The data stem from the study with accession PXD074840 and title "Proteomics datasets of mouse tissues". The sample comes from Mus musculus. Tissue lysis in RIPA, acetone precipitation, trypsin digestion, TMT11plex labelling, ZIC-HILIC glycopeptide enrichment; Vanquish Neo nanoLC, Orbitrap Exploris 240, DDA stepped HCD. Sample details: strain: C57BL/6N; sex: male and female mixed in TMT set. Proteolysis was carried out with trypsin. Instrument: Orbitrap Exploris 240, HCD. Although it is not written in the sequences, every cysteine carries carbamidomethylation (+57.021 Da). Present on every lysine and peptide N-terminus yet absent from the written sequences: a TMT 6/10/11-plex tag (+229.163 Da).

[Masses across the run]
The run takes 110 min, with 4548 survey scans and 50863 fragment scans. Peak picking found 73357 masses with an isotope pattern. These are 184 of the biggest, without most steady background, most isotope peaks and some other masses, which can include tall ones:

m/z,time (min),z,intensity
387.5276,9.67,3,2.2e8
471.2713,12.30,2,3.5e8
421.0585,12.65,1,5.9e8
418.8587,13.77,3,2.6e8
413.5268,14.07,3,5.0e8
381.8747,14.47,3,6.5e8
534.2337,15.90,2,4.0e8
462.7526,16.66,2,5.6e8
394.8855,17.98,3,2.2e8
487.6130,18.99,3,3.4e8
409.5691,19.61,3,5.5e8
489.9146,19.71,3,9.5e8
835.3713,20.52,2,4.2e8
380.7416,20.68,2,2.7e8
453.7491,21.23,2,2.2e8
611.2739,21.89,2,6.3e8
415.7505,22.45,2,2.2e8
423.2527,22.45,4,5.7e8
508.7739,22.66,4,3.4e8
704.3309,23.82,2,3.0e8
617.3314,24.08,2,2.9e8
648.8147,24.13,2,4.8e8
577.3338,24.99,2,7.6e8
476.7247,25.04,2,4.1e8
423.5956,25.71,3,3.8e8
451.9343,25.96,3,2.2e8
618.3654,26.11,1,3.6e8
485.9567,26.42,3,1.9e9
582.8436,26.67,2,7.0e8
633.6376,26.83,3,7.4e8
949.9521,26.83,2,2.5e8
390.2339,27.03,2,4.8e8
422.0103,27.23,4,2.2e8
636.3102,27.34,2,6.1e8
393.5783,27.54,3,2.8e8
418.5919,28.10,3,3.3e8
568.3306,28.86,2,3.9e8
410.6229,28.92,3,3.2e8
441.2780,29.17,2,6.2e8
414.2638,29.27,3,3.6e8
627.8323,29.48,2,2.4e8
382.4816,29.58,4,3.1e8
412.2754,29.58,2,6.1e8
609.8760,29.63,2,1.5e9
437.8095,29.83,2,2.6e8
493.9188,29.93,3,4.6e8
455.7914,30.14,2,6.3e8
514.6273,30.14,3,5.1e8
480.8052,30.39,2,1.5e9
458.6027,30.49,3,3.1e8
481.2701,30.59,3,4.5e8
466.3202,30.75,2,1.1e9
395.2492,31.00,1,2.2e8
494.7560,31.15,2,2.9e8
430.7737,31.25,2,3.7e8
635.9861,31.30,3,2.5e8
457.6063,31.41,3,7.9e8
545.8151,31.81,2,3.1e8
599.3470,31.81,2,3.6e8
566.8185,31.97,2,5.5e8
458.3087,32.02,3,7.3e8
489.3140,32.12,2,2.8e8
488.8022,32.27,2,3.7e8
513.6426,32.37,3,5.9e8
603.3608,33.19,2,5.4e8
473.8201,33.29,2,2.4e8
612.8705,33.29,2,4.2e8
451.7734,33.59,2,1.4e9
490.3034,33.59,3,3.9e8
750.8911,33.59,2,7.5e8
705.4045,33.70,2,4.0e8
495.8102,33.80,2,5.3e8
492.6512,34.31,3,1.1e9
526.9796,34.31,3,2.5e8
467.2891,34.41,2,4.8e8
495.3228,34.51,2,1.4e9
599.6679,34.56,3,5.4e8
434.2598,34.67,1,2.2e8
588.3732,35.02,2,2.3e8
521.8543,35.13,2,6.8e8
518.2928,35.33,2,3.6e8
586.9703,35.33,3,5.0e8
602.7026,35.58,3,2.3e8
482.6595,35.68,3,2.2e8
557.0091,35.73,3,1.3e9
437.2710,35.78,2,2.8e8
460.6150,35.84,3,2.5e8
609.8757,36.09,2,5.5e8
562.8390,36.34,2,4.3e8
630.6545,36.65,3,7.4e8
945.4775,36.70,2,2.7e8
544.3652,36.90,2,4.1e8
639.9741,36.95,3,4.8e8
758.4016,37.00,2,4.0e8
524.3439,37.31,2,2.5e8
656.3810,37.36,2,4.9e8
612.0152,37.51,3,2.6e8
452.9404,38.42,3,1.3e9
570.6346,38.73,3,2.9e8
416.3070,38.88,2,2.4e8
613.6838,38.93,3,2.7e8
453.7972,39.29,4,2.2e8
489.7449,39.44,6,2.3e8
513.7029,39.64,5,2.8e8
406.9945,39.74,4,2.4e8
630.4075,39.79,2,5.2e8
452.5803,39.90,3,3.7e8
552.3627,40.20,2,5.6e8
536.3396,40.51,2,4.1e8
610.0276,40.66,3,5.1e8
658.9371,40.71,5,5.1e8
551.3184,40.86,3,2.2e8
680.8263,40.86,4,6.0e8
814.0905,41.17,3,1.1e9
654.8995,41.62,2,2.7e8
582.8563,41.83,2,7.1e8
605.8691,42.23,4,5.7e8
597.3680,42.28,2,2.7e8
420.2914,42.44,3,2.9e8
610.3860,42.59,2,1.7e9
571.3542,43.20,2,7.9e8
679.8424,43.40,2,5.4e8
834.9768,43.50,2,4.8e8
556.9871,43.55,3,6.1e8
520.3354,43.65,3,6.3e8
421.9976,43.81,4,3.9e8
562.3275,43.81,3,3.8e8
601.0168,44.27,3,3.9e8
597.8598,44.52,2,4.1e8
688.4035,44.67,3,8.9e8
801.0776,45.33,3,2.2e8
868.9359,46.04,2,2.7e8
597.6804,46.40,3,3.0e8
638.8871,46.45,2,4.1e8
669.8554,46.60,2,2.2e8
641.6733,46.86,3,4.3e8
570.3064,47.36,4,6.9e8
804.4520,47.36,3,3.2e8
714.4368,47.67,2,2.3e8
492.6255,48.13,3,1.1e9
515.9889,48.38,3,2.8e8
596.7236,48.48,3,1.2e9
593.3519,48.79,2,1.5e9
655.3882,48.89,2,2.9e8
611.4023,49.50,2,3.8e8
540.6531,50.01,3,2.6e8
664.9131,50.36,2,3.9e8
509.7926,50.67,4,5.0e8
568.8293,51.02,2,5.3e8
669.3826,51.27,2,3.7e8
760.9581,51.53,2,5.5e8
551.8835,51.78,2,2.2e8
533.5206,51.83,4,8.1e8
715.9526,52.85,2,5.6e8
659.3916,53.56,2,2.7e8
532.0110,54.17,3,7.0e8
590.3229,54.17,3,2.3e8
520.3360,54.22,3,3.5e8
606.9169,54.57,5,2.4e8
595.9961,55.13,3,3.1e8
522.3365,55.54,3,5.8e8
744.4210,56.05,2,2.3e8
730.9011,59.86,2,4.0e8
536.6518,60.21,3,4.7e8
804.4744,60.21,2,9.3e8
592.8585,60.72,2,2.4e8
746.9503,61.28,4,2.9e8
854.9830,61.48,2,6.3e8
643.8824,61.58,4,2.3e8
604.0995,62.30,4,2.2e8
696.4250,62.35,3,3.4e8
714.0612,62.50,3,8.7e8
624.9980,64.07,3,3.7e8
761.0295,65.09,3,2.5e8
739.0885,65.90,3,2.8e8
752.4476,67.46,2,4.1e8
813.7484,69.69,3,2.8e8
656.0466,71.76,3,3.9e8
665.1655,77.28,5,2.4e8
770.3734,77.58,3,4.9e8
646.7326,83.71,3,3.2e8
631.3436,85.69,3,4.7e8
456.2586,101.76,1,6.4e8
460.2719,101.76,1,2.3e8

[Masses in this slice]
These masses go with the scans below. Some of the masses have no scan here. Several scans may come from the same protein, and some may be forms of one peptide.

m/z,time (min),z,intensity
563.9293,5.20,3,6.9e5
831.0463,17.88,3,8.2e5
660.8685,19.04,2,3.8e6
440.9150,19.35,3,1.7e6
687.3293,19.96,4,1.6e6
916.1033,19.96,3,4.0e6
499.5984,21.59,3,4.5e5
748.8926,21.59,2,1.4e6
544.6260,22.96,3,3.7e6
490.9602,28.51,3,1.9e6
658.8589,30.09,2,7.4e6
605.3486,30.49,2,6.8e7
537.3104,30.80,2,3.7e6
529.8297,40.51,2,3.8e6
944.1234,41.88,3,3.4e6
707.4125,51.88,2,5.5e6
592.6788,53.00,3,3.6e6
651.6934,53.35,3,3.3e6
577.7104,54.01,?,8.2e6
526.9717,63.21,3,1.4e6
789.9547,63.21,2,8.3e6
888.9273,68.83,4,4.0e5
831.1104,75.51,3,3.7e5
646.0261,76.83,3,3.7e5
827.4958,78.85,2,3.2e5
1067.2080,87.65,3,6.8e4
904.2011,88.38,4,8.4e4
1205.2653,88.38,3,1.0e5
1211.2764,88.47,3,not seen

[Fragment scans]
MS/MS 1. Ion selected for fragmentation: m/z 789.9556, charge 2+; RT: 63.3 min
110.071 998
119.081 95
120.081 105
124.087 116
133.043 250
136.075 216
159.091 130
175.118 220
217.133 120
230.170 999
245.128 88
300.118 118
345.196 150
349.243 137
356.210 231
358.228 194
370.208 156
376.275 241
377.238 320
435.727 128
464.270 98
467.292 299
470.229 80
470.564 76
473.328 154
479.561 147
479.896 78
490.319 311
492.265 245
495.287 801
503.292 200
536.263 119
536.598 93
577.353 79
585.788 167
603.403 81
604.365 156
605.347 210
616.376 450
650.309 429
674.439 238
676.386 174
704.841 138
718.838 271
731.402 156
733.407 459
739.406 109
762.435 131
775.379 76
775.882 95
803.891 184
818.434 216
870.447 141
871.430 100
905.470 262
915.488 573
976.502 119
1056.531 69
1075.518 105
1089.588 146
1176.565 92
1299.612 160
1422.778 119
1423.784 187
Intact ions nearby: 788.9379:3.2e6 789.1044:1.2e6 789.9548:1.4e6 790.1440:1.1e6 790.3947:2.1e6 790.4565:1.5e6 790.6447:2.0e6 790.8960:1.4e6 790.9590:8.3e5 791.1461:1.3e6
Matched peaks:
- 376.275: y1
- 603.403: y3
- 674.439: y4
- 377.238: b1
- 490.319: b2
- 604.365: b3
- 905.470: b5
- 976.502: b6
- 1089.588: b7
- 349.243: a1
- 120.081: immonium F
- 159.091: immonium W
- 230.170: whole tag
Potential peptides:
- FINWDAINK (99%)
From: Dermokine (Dmkn, Q6P253)

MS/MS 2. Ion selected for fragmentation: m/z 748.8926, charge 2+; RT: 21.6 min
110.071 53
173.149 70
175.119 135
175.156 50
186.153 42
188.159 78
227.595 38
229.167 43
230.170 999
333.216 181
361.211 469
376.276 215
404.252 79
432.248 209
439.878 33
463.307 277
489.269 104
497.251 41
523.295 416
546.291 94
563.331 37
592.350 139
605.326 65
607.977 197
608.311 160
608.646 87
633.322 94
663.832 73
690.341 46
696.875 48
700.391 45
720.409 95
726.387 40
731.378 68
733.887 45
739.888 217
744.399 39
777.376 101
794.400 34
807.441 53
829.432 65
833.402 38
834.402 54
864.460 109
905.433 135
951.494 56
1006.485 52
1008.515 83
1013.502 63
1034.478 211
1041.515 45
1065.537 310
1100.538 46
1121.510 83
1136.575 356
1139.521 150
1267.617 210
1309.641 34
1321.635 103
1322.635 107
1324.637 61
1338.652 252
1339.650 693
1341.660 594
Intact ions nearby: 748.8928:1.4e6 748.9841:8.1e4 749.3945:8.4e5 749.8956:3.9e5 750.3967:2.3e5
Matched peaks:
- 376.276: y1
- 463.307: y2
- 592.350: y3
- 720.409: y4
- 807.441: y5
- 864.460: y6
- 951.494: y7
- 1008.515: y8
- 1065.537: y9
- 1136.575: y10
- 361.211: b1
- 432.248: b2
- 489.269: b3
- 546.291: b4
- 633.322: b5
- 690.341: b6
- 777.376: b7
- 905.433: b8
- 1034.478: b9
- 1121.510: b10
- 333.216: a1
- 404.252: a2
- 605.326: a5
- 1006.485: a9
- 739.888: precursor-H2O++
- 230.170: whole tag
Potential peptides:
- MAGGSGSQESK (99%)
From: a variant or close relative of Dermokine (Dmkn, Q6P253)

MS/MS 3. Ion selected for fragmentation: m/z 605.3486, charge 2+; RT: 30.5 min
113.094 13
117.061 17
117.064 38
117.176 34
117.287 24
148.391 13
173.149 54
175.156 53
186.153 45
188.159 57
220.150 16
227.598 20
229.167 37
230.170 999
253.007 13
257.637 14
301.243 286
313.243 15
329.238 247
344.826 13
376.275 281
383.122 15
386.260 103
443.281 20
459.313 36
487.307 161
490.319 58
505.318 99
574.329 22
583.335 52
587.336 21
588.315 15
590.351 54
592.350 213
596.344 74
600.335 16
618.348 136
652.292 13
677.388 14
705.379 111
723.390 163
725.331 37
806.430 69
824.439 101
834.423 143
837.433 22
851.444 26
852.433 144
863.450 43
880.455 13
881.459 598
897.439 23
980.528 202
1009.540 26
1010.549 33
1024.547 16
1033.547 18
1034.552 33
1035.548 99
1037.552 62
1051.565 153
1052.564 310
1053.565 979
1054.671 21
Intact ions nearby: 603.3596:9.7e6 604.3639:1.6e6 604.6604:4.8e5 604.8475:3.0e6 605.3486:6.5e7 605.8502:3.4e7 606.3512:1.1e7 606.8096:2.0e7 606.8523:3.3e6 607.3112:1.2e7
Matched peaks:
- 376.275: y1
- 505.318: y2
- 592.350: y3
- 723.390: y4
- 824.439: y5
- 881.459: y6
- 329.238: b1
- 386.260: b2
- 487.307: b3
- 618.348: b4
- 705.379: b5
- 834.423: b6
- 806.430: y5-H2O
- 863.450: y6-H2O
- 600.335: b4-H2O
- 301.243: a1
- 459.313: a3
- 590.351: a4
- 677.388: a5
- 596.344: precursor-H2O++
- 230.170: whole tag
Potential peptides:
- VGTMSEK (99%)
From: Four and a half LIM domains protein 1 (Fhl1, A2AEX8)

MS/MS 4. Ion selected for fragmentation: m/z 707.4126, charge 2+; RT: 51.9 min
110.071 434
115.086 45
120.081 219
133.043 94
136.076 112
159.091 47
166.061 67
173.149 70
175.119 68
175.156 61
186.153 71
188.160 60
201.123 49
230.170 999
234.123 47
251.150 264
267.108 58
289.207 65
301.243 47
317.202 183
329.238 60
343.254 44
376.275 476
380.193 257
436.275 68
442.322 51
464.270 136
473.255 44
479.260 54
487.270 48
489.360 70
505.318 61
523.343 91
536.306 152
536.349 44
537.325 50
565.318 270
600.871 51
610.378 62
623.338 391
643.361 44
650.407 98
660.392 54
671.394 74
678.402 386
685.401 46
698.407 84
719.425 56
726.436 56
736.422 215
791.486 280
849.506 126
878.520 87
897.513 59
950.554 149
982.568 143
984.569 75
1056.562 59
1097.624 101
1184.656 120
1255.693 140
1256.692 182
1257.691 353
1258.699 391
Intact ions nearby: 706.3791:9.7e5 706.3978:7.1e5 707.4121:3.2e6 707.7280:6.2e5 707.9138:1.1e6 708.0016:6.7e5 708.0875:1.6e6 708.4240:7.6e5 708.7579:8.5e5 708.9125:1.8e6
Matched peaks:
- 376.275: y1
- 536.306: y2
- 623.338: y3
- 736.422: y4
- 849.506: y5
- 950.554: y6
- 1097.624: y7
- 317.202: b1
- 464.270: b2
- 565.318: b3
- 678.402: b4
- 791.486: b5
- 878.520: b6
- 660.392: b4-H2O
- 289.207: a1
- 436.275: a2
- 537.325: a3
- 650.407: a4
- 698.407: precursor-H2O++
- 120.081: immonium F
- 133.043: immonium C(cam)
- 230.170: whole tag
Potential peptides:
- SFTLISCK (99%)
From: Carnitine O-palmitoyltransferase 1, muscle isoform (Cpt1b, Q924X2)

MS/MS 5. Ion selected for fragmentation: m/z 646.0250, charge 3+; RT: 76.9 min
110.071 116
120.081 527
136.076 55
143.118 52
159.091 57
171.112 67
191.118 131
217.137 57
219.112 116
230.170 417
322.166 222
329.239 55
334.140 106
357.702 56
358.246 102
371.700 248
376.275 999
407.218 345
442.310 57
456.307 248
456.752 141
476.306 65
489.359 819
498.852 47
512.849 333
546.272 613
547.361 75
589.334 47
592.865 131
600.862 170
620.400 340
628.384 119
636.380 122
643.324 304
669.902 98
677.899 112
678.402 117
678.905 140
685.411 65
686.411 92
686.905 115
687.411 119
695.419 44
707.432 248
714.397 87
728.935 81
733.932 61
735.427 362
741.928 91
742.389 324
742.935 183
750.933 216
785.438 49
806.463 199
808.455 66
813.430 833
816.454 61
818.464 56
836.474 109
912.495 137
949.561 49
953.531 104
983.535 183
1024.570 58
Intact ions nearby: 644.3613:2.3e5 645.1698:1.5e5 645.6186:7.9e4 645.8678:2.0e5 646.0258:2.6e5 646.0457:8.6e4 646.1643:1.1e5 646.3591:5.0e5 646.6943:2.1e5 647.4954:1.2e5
Matched peaks:
- 376.275: y1
- 489.359: y2
- 620.400: y3
- 735.427: y4
- 806.463: y5
- 953.531: y6
- 1024.570: y7
- 546.272: b3
- 643.324: b4
- 742.389: b5
- 813.430: b6
- 912.495: b7
- 983.535: b8
- 714.397: a5
- 785.438: a6
- 143.118: int. VA-CO
- 171.112: int. VA
- 191.118: int. AF-CO
- 219.112: int. AF
- 334.140: int. FAD
- 120.081: immonium F
- 230.170: whole tag
Potential peptides:
- SNDPVAVAFADMLK (99%)
From: Tropomodulin-3 (Tmod3, Q9JHJ0)

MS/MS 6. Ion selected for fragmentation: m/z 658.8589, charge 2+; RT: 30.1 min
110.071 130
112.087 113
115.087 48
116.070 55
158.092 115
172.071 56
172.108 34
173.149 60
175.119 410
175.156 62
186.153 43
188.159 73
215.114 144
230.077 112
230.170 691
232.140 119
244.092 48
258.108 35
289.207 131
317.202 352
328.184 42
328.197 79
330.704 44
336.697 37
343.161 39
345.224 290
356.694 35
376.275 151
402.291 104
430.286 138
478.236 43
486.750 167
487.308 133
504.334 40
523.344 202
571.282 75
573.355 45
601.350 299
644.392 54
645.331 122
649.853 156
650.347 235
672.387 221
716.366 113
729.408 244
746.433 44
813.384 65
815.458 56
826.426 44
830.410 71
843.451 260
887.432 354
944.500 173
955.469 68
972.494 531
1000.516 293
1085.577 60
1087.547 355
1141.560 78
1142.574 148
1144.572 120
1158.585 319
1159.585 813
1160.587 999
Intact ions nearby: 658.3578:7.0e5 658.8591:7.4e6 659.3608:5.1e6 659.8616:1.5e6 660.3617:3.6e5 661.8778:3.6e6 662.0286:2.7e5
Matched peaks:
- 175.119: y1
- 232.140: y2
- 345.224: y3
- 645.331: y6
- 716.366: y7
- 830.410: y8
- 887.432: y9
- 1000.516: y10
- 317.202: b1
- 430.286: b2
- 487.308: b3
- 601.350: b4
- 672.387: b5
- 729.408: b6
- 843.451: b7
- 972.494: b8
- 1085.577: b9
- 158.092: y1-NH3
- 215.114: y2-NH3
- 328.197: y3-NH3
- 571.282: y5-NH3
- 813.384: y8-NH3
- 826.426: b7-NH3
- 955.469: b8-NH3
- 289.207: a1
- 402.291: a2
- 573.355: a4
- 644.392: a5
- 815.458: a7
- 944.500: a8
- 649.853: precursor-H2O++
- 650.347: precursor-NH3++
- 172.071: int. GN
- 244.092: int. NE
- 112.087: immonium R-NH3
- 230.170: whole tag
Potential peptides:
- SLGNAGNEIGR (99%)
From: Dermokine (Dmkn, Q6P253)

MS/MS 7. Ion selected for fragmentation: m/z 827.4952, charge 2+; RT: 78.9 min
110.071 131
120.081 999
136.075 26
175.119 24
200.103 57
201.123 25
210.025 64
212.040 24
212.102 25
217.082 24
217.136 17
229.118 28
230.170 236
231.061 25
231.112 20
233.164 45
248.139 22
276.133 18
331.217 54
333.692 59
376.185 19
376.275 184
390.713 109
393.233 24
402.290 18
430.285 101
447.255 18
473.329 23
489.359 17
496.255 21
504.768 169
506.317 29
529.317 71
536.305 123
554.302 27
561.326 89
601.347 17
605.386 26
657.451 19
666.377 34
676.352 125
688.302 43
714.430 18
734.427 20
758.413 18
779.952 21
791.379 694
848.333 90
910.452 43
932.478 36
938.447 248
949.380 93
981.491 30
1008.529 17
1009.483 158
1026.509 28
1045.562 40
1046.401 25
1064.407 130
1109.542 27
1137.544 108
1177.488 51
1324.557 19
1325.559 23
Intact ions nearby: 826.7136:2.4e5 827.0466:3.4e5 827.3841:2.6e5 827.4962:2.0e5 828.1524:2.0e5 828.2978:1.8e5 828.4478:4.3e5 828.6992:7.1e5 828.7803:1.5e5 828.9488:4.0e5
Matched peaks:
- 376.275: y1
- 393.233: b1
- 506.317: b2
- 605.386: b3
- 734.427: y4-NH3
- 136.075: immonium Y
- 230.170: whole tag
Potential peptides:
- YLVLANMLMK (90%)
From: COP9 signalosome complex subunit 2 (Cops2, P61202)

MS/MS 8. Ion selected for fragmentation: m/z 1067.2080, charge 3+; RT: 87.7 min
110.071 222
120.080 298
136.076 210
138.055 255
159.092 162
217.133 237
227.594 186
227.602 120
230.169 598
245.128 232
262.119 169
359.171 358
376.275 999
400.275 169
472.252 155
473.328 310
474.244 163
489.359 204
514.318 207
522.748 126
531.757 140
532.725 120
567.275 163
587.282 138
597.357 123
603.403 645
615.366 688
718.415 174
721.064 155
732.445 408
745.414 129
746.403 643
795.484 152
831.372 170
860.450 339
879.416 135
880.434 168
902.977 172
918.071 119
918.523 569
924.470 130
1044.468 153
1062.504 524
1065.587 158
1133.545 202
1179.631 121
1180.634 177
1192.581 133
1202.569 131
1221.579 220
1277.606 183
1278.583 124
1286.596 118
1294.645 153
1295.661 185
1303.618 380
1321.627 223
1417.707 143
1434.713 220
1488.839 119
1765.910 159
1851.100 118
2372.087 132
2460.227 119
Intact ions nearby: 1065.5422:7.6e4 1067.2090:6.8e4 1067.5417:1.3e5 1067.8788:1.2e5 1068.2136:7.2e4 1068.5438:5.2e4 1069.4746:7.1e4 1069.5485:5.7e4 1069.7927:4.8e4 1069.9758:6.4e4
Matched peaks:
- 376.275: y1
- 489.359: y2
- 603.403: y3
- 732.445: y4
- 918.523: y5
- 1065.587: y6
- 1179.631: y7
- 1765.910: y12
- 400.275: b2
- 514.318: b3
- 615.366: b4
- 746.403: b5
- 860.450: b6
- 1062.504: b8
- 1133.545: b9
- 1321.627: b11
- 1434.713: b12
- 597.357: b4-H2O
- 1202.569: b10-H2O
- 1303.618: b11-H2O
- 718.415: a5
- 217.133: int. PF-CO
- 245.128: int. PF
- 262.119: int. FN
- 359.171: int. PFN
- 472.252: int. LPFN
- 587.282: int. PFNID
- 120.080: immonium F
- 159.092: immonium W
- 230.169: whole tag
- 1180.634: y7 iso1
Potential peptides:
- GLNTMNSDASTLPFNIDNFWENLK (99%)
From: Dermokine (Dmkn, Q6P253)

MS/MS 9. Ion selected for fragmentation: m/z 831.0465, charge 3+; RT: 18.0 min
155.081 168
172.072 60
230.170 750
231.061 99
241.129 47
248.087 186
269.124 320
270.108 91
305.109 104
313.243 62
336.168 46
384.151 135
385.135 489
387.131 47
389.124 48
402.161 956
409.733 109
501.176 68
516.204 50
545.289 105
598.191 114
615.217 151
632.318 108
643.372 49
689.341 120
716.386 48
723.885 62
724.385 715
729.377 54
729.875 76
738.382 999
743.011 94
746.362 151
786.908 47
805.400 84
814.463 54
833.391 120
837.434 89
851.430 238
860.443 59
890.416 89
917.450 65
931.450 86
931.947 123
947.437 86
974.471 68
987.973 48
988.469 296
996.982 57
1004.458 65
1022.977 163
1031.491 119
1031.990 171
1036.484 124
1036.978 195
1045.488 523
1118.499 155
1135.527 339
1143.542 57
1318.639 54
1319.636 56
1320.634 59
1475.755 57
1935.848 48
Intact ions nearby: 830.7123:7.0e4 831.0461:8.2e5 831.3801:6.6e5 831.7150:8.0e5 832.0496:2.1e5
Matched peaks:
- 248.087: y2
- 305.109: y3
- 402.161: y4
- 516.204: y5
- 545.289: b5
- 632.318: b6
- 689.341: b7
- 746.362: b8
- 833.391: b9
- 890.416: b10
- 947.437: b11
- 1004.458: b12
- 1118.499: b13
- 1475.755: b14
- 738.382: b14++
- 786.908: b15++
- 851.430: b16++
- 931.450: b17++
- 988.469: b18++
- 1045.488: b19++
- 231.061: y2-NH3
- 384.151: y4-H2O
- 385.135: y4-NH3
- 729.377: b14-H2O++
- 729.875: b14-NH3++
- 1036.484: b19-H2O++
- 1036.978: b19-NH3++
- 805.400: a9
- 155.081: int. PG
- 172.072: int. GN
- 269.124: int. NPG
- 387.131: int. PEC
- 389.124: int. CNN
- 501.176: int. PECN
- 615.217: int. PECNN
- 230.170: whole tag
- 931.947: b17++ iso1
Potential peptides:
- GGSGGSGGSGGGNKPECNNPGND (99%)
From: Dermokine (Dmkn, Q6P253)

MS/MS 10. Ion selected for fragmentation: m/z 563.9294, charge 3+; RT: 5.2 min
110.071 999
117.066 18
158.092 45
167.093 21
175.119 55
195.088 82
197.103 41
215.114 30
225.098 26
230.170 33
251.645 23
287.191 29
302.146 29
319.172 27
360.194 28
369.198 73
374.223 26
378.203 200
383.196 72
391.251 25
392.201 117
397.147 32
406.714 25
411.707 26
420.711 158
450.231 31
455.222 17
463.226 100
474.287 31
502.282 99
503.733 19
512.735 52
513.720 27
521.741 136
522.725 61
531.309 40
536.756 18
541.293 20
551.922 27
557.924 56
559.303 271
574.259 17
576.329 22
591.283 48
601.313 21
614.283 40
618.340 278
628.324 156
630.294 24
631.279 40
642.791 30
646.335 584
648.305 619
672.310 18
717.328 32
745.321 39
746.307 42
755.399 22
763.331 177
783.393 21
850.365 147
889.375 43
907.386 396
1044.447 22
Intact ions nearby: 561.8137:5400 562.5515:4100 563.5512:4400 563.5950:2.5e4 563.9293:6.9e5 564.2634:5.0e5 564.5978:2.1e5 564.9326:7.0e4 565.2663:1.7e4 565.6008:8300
Matched peaks:
- 175.119: y1
- 319.172: y3
- 463.226: y5
- 591.283: y6
- 648.305: y7
- 763.331: y8
- 850.365: y9
- 907.386: y10
- 1044.447: y11
- 522.725: y11++
- 287.191: b1
- 374.223: b2
- 502.282: b3
- 559.303: b4
- 646.335: b5
- 783.393: b6
- 392.201: b6++
- 420.711: b7++
- 521.741: b9++
- 614.283: b11++
- 642.791: b12++
- 158.092: y1-NH3
- 215.114: y2-NH3
- 302.146: y3-NH3
- 574.259: y6-NH3
- 630.294: y7-H2O
- 631.279: y7-NH3
- 745.321: y8-H2O
- 746.307: y8-NH3
- 889.375: y10-H2O
- 513.720: y11-H2O++
- 541.293: b4-H2O
- 628.324: b5-H2O
- 383.196: b6-H2O++
- 411.707: b7-H2O++
- 455.222: b8-H2O++
- 512.735: b9-H2O++
- 474.287: a3
- 531.309: a4
- 618.340: a5
- 755.399: a6
- 557.924: precursor-H2O+++
- 167.093: int. HG-CO
- 195.088: int. HG
- 197.103: int. SH-CO
- 225.098: int. SH
- 397.147: int. HGSN[Deamidated]
- 110.071: immonium H
- 230.170: whole tag
Potential peptides:
- GSQGSHGSN[Deamidated]GQGSSGR (99%)
From: Dermokine (Dmkn, Q6P253)

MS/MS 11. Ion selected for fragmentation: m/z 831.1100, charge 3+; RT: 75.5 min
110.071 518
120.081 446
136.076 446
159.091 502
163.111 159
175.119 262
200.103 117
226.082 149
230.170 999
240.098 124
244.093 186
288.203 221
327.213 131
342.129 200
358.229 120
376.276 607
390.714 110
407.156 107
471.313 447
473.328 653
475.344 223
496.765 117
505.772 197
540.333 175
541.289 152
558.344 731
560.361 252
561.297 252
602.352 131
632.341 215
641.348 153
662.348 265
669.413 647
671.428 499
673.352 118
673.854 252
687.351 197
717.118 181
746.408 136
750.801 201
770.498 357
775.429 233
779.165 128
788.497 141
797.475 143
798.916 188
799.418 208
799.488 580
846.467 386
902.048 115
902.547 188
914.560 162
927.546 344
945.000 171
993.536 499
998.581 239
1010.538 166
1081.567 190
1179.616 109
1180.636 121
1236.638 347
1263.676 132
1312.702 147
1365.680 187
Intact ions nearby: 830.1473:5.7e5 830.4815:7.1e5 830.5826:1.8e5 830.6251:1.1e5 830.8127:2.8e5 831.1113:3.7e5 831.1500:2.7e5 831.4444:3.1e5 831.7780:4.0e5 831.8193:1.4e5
Matched peaks:
- 175.119: y1
- 288.203: y2
- 561.297: y5
- 662.348: y6
- 775.429: y7
- 846.467: y8
- 993.536: y9
- 1179.616: y10
- 1236.638: y11
- 1365.680: y12
- 358.229: b2
- 471.313: b3
- 558.344: b4
- 671.428: b5
- 799.488: b6
- 927.546: b7
- 998.581: b8
- 1312.702: b11
- 540.333: b4-H2O
- 200.103: int. QA
- 120.081: immonium F
- 159.091: immonium W
- 230.170: whole tag
Potential peptides:
- AGLSLQQAQEGWFALTGSELR (99%)
From: Arf-GAP with Rho-GAP domain, ANK repeat and PH domain-containing protein 1 (Arap1, Q4LDD4)

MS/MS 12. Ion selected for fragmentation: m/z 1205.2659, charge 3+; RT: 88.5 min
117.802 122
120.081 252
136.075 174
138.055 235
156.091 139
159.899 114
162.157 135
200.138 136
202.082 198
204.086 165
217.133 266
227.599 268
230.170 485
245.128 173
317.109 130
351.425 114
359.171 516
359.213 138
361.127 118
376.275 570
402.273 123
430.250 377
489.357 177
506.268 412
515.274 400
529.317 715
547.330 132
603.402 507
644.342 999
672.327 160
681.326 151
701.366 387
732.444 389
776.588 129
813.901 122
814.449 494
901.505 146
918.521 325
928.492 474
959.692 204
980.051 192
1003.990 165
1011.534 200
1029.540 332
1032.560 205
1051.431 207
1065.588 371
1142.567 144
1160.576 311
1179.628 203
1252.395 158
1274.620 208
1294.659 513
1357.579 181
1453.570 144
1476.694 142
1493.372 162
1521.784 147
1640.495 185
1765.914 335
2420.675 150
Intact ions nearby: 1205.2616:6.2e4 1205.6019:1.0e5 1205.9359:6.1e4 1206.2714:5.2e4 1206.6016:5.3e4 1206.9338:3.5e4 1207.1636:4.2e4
Relative to scan 8, this peptide measures about 414.17 Da heavier. Shared peaks include that scan's y1, y2, y3, y4, y5, y6, y7 and y12. Moved by the same mass: that scan's b2 to 814.449 (b6 here), b3 to 928.492 (b7 here), b4 to 1029.540 (b8 here), b5 to 1160.576 (b9 here), b6 to 1274.620 (b10 here).
Matched peaks:
- 376.275: y1
- 489.357: y2
- 603.402: y3
- 732.444: y4
- 918.521: y5
- 1065.588: y6
- 1179.628: y7
- 1294.659: y8
- 1521.784: y10
- 1765.914: y12
- 359.213: b1
- 430.250: b2
- 529.317: b3
- 644.342: b4
- 701.366: b5
- 814.449: b6
- 928.492: b7
- 1029.540: b8
- 1160.576: b9
- 1274.620: b10
- 1476.694: b12
- 901.505: y5-NH3
- 1011.534: b8-H2O
- 1142.567: b9-H2O
- 202.082: int. NS
- 217.133: int. PF-CO
- 245.128: int. PF
- 317.109: int. NSD
- 359.171: int. PFN
- 120.081: immonium F
- 230.170: whole tag
Potential peptides:
- EAVN[Deamidated]GLNTMNSDASTLPFNIDNFWENLK (99%)
From: Dermokine (Dmkn, Q6P253)

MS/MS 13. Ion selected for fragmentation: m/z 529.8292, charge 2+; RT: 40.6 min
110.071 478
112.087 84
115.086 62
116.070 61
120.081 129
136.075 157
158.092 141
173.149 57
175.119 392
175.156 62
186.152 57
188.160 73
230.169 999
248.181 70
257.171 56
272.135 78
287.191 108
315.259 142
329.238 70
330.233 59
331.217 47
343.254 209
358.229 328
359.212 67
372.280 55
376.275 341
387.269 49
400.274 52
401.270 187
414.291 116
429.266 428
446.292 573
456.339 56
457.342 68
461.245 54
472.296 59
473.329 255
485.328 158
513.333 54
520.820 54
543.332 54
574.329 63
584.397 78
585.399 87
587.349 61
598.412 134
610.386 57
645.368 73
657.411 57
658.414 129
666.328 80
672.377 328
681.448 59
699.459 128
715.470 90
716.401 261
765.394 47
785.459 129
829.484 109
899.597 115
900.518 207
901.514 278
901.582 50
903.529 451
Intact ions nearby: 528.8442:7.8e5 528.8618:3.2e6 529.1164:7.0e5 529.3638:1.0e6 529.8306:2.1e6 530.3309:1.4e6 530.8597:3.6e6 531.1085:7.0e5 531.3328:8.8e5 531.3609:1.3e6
Matched peaks:
- 175.119: y1
- 461.245: y5
- 574.329: y6
- 645.368: y7
- 716.401: y8
- 343.254: b1
- 414.291: b2
- 485.328: b3
- 598.412: b4
- 699.459: b5
- 158.092: y1-NH3
- 272.135: y3-NH3
- 681.448: b5-H2O
- 315.259: a1
- 520.820: precursor-H2O++
- 112.087: immonium R-NH3
- 230.169: whole tag
Potential peptides:
- LAALTAGGR (99%)
From: Carnitine O-palmitoyltransferase 1, muscle isoform (Cpt1b, Q924X2)

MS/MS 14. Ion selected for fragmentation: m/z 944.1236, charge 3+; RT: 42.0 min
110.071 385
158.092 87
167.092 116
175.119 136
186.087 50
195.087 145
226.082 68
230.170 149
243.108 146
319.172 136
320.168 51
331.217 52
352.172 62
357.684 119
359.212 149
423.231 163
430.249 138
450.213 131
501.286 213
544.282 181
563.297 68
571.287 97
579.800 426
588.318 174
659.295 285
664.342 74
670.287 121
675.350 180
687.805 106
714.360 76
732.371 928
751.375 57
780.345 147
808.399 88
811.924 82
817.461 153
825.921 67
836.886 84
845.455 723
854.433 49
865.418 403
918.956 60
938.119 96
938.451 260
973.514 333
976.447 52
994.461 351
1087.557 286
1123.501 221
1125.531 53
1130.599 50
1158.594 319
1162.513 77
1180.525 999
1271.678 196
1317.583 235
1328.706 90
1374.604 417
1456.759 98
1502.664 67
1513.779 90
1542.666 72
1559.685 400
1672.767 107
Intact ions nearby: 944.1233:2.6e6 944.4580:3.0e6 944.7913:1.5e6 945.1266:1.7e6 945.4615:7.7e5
Matched peaks:
- 175.119: y1
- 319.172: y3
- 450.213: y4
- 563.297: y5
- 664.342: y6
- 751.375: y7
- 808.399: y8
- 865.418: y9
- 994.461: y10
- 1123.501: y11
- 1180.525: y12
- 1317.583: y13
- 659.295: y13++
- 1374.604: y14
- 687.805: y14++
- 1502.664: y15
- 1559.685: y16
- 780.345: y16++
- 1672.767: y17
- 836.886: y17++
- 359.212: b1
- 430.249: b2
- 501.286: b3
- 588.318: b4
- 675.350: b5
- 732.371: b6
- 845.455: b7
- 973.514: b8
- 1087.557: b9
- 1158.594: b10
- 1271.678: b11
- 1328.706: b12
- 1456.759: b13
- 1513.779: b14
- 825.921: b15++
- 854.433: b16++
- 918.956: b17++
- 158.092: y1-NH3
- 976.447: y10-H2O
- 1162.513: y12-H2O
- 1542.666: y16-NH3
- 714.360: b6-H2O
- 1125.531: b22-H2O++
- 331.217: a1
- 817.461: a7
- 1130.599: a10
- 938.119: precursor-H2O+++
- 938.451: precursor-NH3+++
- 167.092: int. GH-CO
- 186.087: int. NA
- 195.087: int. GH
- 243.108: int. QN
- 110.071: immonium H
- 230.170: whole tag
Potential peptides:
- EAASSGIQNALGQGHGEEGGSTLMGSR (99%)
From: Dermokine (Dmkn, Q6P253)

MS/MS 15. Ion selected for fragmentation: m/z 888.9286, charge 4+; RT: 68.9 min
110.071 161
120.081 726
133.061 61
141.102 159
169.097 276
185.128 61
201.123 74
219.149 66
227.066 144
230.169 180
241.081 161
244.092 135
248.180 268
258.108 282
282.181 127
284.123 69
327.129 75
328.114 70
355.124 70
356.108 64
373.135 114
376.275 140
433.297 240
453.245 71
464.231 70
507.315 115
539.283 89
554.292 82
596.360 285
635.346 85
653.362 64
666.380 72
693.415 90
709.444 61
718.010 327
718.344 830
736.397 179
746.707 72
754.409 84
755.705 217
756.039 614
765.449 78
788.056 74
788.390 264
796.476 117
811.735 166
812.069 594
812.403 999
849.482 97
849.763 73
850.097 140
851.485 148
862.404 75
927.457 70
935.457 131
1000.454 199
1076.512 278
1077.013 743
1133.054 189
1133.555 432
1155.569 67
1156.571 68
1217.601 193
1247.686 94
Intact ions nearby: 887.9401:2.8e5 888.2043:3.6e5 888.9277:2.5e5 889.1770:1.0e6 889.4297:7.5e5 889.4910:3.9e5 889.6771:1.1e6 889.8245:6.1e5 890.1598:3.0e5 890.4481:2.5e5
Matched peaks:
- 376.275: y1
- 433.297: y2
- 596.360: y3
- 709.444: y4
- 796.476: y5
- 666.380: b4
- 765.449: b5
- 1000.454: b15++
- 110.071: immonium H
- 120.081: immonium F
- 230.169: whole tag
Potential peptides:
- AAFFVTLDEDSHCYNPDDETSLSLYGK (90%)
From: Carnitine O-palmitoyltransferase 1, muscle isoform (Cpt1b, Q924X2)

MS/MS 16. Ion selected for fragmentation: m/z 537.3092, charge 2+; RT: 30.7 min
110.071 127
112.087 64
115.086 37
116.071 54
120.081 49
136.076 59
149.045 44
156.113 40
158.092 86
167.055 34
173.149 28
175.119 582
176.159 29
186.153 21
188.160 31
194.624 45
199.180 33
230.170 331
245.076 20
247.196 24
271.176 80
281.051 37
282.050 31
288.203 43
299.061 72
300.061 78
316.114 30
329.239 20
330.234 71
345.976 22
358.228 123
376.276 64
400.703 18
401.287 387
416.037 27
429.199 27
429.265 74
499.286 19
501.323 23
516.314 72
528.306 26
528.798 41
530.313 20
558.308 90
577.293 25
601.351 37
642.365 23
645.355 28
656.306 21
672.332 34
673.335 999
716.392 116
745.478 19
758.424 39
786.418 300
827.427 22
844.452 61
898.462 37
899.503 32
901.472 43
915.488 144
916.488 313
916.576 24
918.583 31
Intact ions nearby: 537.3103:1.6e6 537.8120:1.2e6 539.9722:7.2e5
Matched peaks:
- 175.119: y1
- 288.203: y2
- 401.287: y3
- 516.314: y4
- 645.355: y5
- 716.392: y6
- 358.228: b1
- 429.265: b2
- 558.308: b3
- 673.335: b4
- 786.418: b5
- 899.503: b6
- 158.092: y1-NH3
- 271.176: y2-NH3
- 499.286: y4-NH3
- 656.306: b4-NH3
- 330.234: a1
- 530.313: a3
- 758.424: a5
- 528.306: precursor-H2O++
- 528.798: precursor-NH3++
- 245.076: int. ED
- 316.114: int. AED
- 429.199: int. AEDI
- 112.087: immonium R-NH3
- 230.170: whole tag
Potential peptides:
- QAEDIIR (99%)
From: Dermokine (Dmkn, Q6P253)

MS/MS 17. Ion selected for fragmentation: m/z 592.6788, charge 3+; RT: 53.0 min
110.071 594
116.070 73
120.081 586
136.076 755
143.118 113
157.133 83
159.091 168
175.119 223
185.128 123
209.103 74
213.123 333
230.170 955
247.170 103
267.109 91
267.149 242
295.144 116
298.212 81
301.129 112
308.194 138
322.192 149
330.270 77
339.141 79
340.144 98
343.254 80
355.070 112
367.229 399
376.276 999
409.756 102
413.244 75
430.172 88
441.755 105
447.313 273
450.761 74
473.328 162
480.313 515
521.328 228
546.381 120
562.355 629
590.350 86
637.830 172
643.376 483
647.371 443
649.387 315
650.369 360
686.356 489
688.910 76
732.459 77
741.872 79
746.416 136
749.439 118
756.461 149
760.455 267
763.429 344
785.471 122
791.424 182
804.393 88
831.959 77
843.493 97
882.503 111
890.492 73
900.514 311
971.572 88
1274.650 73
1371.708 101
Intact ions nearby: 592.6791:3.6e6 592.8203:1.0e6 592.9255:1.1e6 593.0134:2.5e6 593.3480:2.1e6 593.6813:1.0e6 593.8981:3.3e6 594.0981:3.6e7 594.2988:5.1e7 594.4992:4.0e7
Matched peaks:
- 376.276: y1
- 562.355: y2
- 649.387: y3
- 763.429: y4
- 367.229: b1
- 480.313: b2
- 643.376: b3
- 322.192: b3++
- 756.461: b4
- 843.493: b5
- 900.514: b6
- 450.761: b6++
- 413.244: b5-H2O++
- 882.503: b6-H2O
- 441.755: b6-H2O++
- 110.071: immonium H
- 136.076: immonium Y
- 159.091: immonium W
- 230.170: whole tag
Potential peptides:
- HIYLSGINSWK (99%)
From: Carnitine O-palmitoyltransferase 1, muscle isoform (Cpt1b, Q924X2)

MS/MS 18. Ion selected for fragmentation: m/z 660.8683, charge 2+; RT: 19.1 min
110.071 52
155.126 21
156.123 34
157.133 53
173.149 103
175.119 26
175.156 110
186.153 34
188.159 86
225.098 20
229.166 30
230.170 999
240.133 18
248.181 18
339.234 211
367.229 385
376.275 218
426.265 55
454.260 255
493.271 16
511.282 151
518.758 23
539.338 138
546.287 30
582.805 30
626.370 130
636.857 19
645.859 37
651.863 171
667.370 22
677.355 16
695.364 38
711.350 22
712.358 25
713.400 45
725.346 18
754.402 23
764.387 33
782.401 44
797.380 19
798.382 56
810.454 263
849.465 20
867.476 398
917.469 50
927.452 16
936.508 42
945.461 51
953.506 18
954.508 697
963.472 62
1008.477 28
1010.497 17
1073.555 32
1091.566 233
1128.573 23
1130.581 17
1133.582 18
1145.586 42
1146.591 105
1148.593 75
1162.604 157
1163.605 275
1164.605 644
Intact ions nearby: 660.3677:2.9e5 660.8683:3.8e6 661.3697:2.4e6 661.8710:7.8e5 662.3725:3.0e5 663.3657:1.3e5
Matched peaks:
- 376.275: y1
- 539.338: y2
- 626.370: y3
- 713.400: y4
- 810.454: y5
- 867.476: y6
- 954.508: y7
- 367.229: b1
- 454.260: b2
- 511.282: b3
- 695.364: b5
- 782.401: b6
- 945.461: b7
- 849.465: y6-H2O
- 493.271: b3-H2O
- 677.355: b5-H2O
- 764.387: b6-H2O
- 927.452: b7-H2O
- 339.234: a1
- 426.265: a2
- 667.370: a5
- 754.402: a6
- 917.469: a7
- 651.863: precursor-H2O++
- 110.071: immonium H
- 230.170: whole tag
Potential peptides:
- HSGPSSYK (99%)
From: Four and a half LIM domains protein 1 (Fhl1, A2AEX8)

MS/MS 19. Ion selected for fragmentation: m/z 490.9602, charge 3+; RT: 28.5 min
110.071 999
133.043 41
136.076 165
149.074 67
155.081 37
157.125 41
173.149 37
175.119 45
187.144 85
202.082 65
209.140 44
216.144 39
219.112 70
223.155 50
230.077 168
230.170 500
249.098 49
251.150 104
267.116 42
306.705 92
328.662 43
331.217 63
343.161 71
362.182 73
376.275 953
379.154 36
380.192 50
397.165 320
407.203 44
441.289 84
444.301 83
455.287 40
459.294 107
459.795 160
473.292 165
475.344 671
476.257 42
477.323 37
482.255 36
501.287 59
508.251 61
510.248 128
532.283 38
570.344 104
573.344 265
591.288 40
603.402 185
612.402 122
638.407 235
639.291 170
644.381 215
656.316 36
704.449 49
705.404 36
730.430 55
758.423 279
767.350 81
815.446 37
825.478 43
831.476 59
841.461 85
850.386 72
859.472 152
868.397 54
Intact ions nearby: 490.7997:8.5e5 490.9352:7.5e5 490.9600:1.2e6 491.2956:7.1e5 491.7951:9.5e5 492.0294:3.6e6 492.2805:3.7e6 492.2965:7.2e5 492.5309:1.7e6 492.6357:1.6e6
Matched peaks:
- 376.275: y1
- 475.344: y2
- 612.402: y3
- 306.705: y3++
- 331.217: b1
- 444.301: b2
- 573.344: b3
- 644.381: b4
- 758.423: b5
- 859.472: b6
- 841.461: b6-H2O
- 730.430: a5
- 831.476: a6
- 110.071: immonium H
- 230.170: whole tag
Potential peptides:
- TLEANTHVK (99%)
From: Tropomodulin-3 (Tmod3, Q9JHJ0)

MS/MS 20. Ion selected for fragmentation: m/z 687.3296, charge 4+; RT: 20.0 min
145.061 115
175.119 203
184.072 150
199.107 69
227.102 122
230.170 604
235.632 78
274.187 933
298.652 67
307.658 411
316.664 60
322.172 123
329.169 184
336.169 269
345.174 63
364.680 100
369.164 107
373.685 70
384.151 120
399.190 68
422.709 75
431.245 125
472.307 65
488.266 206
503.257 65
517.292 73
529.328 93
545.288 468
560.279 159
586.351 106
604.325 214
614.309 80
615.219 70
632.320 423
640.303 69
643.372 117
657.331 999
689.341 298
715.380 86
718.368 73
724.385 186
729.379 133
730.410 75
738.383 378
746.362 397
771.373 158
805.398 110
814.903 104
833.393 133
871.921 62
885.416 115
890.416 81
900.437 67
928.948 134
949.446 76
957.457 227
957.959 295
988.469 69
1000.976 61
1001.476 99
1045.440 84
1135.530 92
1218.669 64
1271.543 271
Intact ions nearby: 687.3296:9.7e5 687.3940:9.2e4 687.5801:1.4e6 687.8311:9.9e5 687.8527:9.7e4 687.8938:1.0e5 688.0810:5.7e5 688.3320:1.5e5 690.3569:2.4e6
Relative to scan 9, this peptide measures about 255.17 Da heavier. Recurring here: that scan's b5, b6, b7, b8, b9, b10, b14++ and b18++. Moved by the same mass: scan 9's y2 to 503.257 (y4 here), y3 to 560.279 (y5 here), y4 to 657.331 (y6 here), y5 to 771.373 (y7 here).
Matched peaks:
- 175.119: y1
- 274.187: y2
- 503.257: y4
- 560.279: y5
- 657.331: y6
- 329.169: y6++
- 771.373: y7
- 885.416: y8
- 1045.440: y9
- 1271.543: y11
- 814.903: y12++
- 871.921: y13++
- 900.437: y14++
- 928.948: y15++
- 957.457: y16++
- 1000.976: y17++
- 431.245: b3
- 488.266: b4
- 545.288: b5
- 632.320: b6
- 689.341: b7
- 746.362: b8
- 833.393: b9
- 890.416: b10
- 738.383: b14++
- 988.469: b18++
- 640.303: y6-NH3
- 614.309: b6-H2O
- 729.379: b14-H2O++
- 517.292: a5
- 604.325: a6
- 718.368: a8
- 805.398: a9
- 145.061: int. GS
- 199.107: int. PE-CO
- 227.102: int. PE
- 384.151: int. PGND
- 472.307: int. NK
- 529.328: int. GNK
- 586.351: int. GGNK
- 615.219: int. PECNN
- 230.170: whole tag
- 957.959: y16++ iso1
- 1001.476: y17++ iso1
Potential peptides:
- GGSGGSGGSGGGNKPECNNPGNDVR (99%)
From: Dermokine (Dmkn, Q6P253)

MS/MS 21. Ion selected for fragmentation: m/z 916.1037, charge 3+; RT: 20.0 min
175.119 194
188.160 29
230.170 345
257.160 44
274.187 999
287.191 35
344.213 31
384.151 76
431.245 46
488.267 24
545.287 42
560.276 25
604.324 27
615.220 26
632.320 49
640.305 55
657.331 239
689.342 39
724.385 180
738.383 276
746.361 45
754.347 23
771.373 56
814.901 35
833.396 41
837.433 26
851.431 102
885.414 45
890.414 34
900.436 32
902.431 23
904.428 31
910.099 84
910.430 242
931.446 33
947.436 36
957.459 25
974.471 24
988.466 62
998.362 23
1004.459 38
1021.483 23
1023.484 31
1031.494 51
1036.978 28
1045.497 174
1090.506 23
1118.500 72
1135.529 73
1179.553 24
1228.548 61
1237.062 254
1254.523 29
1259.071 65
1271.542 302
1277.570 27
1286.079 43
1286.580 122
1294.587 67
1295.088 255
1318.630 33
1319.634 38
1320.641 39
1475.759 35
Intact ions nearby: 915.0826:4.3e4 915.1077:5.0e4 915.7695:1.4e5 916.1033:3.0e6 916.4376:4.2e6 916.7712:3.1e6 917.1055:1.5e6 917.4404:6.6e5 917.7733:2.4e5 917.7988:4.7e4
Same neutral mass as scan 20, at another charge and at about the same time. Recurring here: scan 20's y5, y6, y7, y8, y11, y12++, y14++ and y16++.
Matched peaks:
- 175.119: y1
- 274.187: y2
- 560.276: y5
- 657.331: y6
- 771.373: y7
- 885.414: y8
- 1271.542: y11
- 814.901: y12++
- 900.436: y14++
- 957.459: y16++
- 287.191: b1
- 344.213: b2
- 431.245: b3
- 488.267: b4
- 545.287: b5
- 632.320: b6
- 689.342: b7
- 746.361: b8
- 833.396: b9
- 890.414: b10
- 947.436: b11
- 1004.459: b12
- 1118.500: b13
- 1475.759: b14
- 738.383: b14++
- 851.431: b16++
- 931.446: b17++
- 988.466: b18++
- 1045.497: b19++
- 1179.553: b22++
- 1237.062: b23++
- 257.160: y2-NH3
- 640.305: y6-NH3
- 754.347: y7-NH3
- 1254.523: y11-NH3
- 1036.978: b19-NH3++
- 1228.548: b23-NH3++
- 604.324: a6
- 1090.506: a13
- 910.099: precursor-H2O+++
- 910.430: precursor-NH3+++
- 384.151: int. PGND
- 615.220: int. PECNN
- 230.170: whole tag
Potential peptides:
- GGSGGSGGSGGGNKPECNNPGNDVR (99%)
From: Dermokine (Dmkn, Q6P253)

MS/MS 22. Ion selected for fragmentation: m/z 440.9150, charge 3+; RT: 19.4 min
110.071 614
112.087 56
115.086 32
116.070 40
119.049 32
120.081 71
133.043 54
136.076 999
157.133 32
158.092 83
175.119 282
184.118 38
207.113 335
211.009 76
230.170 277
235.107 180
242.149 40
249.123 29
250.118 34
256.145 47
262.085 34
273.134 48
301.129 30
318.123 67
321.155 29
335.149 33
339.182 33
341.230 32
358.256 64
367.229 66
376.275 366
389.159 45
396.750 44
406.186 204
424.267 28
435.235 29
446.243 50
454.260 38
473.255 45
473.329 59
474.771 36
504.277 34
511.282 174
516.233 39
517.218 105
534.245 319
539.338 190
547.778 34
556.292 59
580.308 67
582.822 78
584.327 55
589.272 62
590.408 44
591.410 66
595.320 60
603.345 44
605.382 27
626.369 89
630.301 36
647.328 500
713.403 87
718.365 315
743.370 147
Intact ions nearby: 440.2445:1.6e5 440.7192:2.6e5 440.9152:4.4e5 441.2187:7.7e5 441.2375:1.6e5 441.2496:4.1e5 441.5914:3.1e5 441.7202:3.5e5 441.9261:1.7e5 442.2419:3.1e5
The same neutral mass as scan 18, at another charge and at about the same time. Recurring here: scan 18's b1, b2, b3, y1, y2, y3 and y4.
Matched peaks:
- 376.275: y1
- 539.338: y2
- 626.369: y3
- 713.403: y4
- 367.229: b1
- 184.118: b1++
- 454.260: b2
- 511.282: b3
- 256.145: b3++
- 339.182: b5-H2O++
- 435.235: precursor-NH3+++
- 110.071: immonium H
- 136.076: immonium Y
- 230.170: whole tag
Potential peptides:
- HSGPSSYK (99%)
From: Four and a half LIM domains protein 1 (Fhl1, A2AEX8)

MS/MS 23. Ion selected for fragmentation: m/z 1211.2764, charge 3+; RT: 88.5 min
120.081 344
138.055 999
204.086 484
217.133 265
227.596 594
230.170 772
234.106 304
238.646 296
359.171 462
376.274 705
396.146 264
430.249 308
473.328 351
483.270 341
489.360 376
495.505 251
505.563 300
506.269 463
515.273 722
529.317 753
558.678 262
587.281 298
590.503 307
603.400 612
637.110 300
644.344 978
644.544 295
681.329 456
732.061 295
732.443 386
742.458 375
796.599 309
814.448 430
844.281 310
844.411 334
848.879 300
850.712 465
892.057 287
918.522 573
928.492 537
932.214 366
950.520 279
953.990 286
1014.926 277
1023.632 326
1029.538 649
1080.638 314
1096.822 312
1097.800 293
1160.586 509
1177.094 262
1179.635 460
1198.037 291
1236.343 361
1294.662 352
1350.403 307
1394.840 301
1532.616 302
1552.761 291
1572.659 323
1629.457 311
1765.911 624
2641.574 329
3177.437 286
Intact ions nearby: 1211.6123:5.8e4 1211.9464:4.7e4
Matched peaks:
- 376.274: y1
- 489.360: y2
- 603.400: y3
- 732.443: y4
- 918.522: y5
- 1179.635: y7
- 1294.662: y8
- 1765.911: y12
- 430.249: b2
- 529.317: b3
- 644.344: b4
- 814.448: b6
- 928.492: b7
- 1029.538: b8
- 359.171: int. PFN
- 587.281: int. PFNID
- 120.081: immonium F
- 230.170: whole tag
Potential peptides:
- EAVN[Deamidated]GLNTM[Oxidation]NSDASTLPFNIDNFWENLK via the M+2 peak (90%)
From: Dermokine (Dmkn, Q6P253)

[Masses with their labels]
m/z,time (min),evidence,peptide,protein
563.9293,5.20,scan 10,GSQGSHGSN[Deamidated]GQGSSGR,Dmkn
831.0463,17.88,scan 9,GGSGGSGGSGGGNKPECNNPGND,Dmkn
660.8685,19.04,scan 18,HSGPSSYK,Fhl1
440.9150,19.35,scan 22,HSGPSSYK,Fhl1
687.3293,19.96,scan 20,GGSGGSGGSGGGNKPECNNPGNDVR,Dmkn
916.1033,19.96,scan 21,GGSGGSGGSGGGNKPECNNPGNDVR,Dmkn
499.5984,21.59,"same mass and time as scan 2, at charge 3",MAGGSGSQESK,a variant or close relative of Dmkn
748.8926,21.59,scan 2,MAGGSGSQESK,a variant or close relative of Dmkn
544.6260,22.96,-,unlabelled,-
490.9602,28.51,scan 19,TLEANTHVK,Tmod3
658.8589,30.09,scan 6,SLGNAGNEIGR,Dmkn
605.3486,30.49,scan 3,VGTMSEK,Fhl1
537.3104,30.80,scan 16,QAEDIIR,Dmkn
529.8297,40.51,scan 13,LAALTAGGR,Cpt1b
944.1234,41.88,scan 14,EAASSGIQNALGQGHGEEGGSTLMGSR,Dmkn
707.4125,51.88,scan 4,SFTLISCK,Cpt1b
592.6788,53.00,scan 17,HIYLSGINSWK,Cpt1b
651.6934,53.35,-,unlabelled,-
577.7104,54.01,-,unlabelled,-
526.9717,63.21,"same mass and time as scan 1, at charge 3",FINWDAINK,Dmkn
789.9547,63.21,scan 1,FINWDAINK,Dmkn
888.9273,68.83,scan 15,AAFFVTLDEDSHCYNPDDETSLSLYGK,Cpt1b
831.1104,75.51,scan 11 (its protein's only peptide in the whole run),AGLSLQQAQEGWFALTGSELR,Arap1 (rests on one peptide)
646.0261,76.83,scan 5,SNDPVAVAFADMLK,Tmod3
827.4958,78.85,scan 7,YLVLANMLMK,Cops2
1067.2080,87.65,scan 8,GLNTMNSDASTLPFNIDNFWENLK,Dmkn
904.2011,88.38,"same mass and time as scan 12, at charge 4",EAVN[Deamidated]GLNTMNSDASTLPFNIDNFWENLK,Dmkn
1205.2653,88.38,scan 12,EAVN[Deamidated]GLNTMNSDASTLPFNIDNFWENLK,Dmkn
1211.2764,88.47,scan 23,EAVN[Deamidated]GLNTM[Oxidation]NSDASTLPFNIDNFWENLK via the M+2 peak,Dmkn

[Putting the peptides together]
- Scans 1, 2, 6, 8, 9, 10, 12, 14, 16, 20, 21 and 23: 10 peptides of Dermokine (Dmkn, Q6P253) or of its close relatives.
- Scans 3, 18 and 22: 2 peptides of Four and a half LIM domains protein 1 (Fhl1, A2AEX8). These scans cover residues 6-20 of its 296 residues.
- Scans 4, 13, 15 and 17: 4 peptides of Carnitine O-palmitoyltransferase 1, muscle isoform (Cpt1b, Q924X2). These scans cover residues 30-40, 381-389, 415-441 and 456-463 of its 772 residues.
- Scans 5 and 19: 2 peptides of Tropomodulin-3 (Tmod3, Q9JHJ0). These scans cover residues 222-230 and 239-252 of its 352 residues.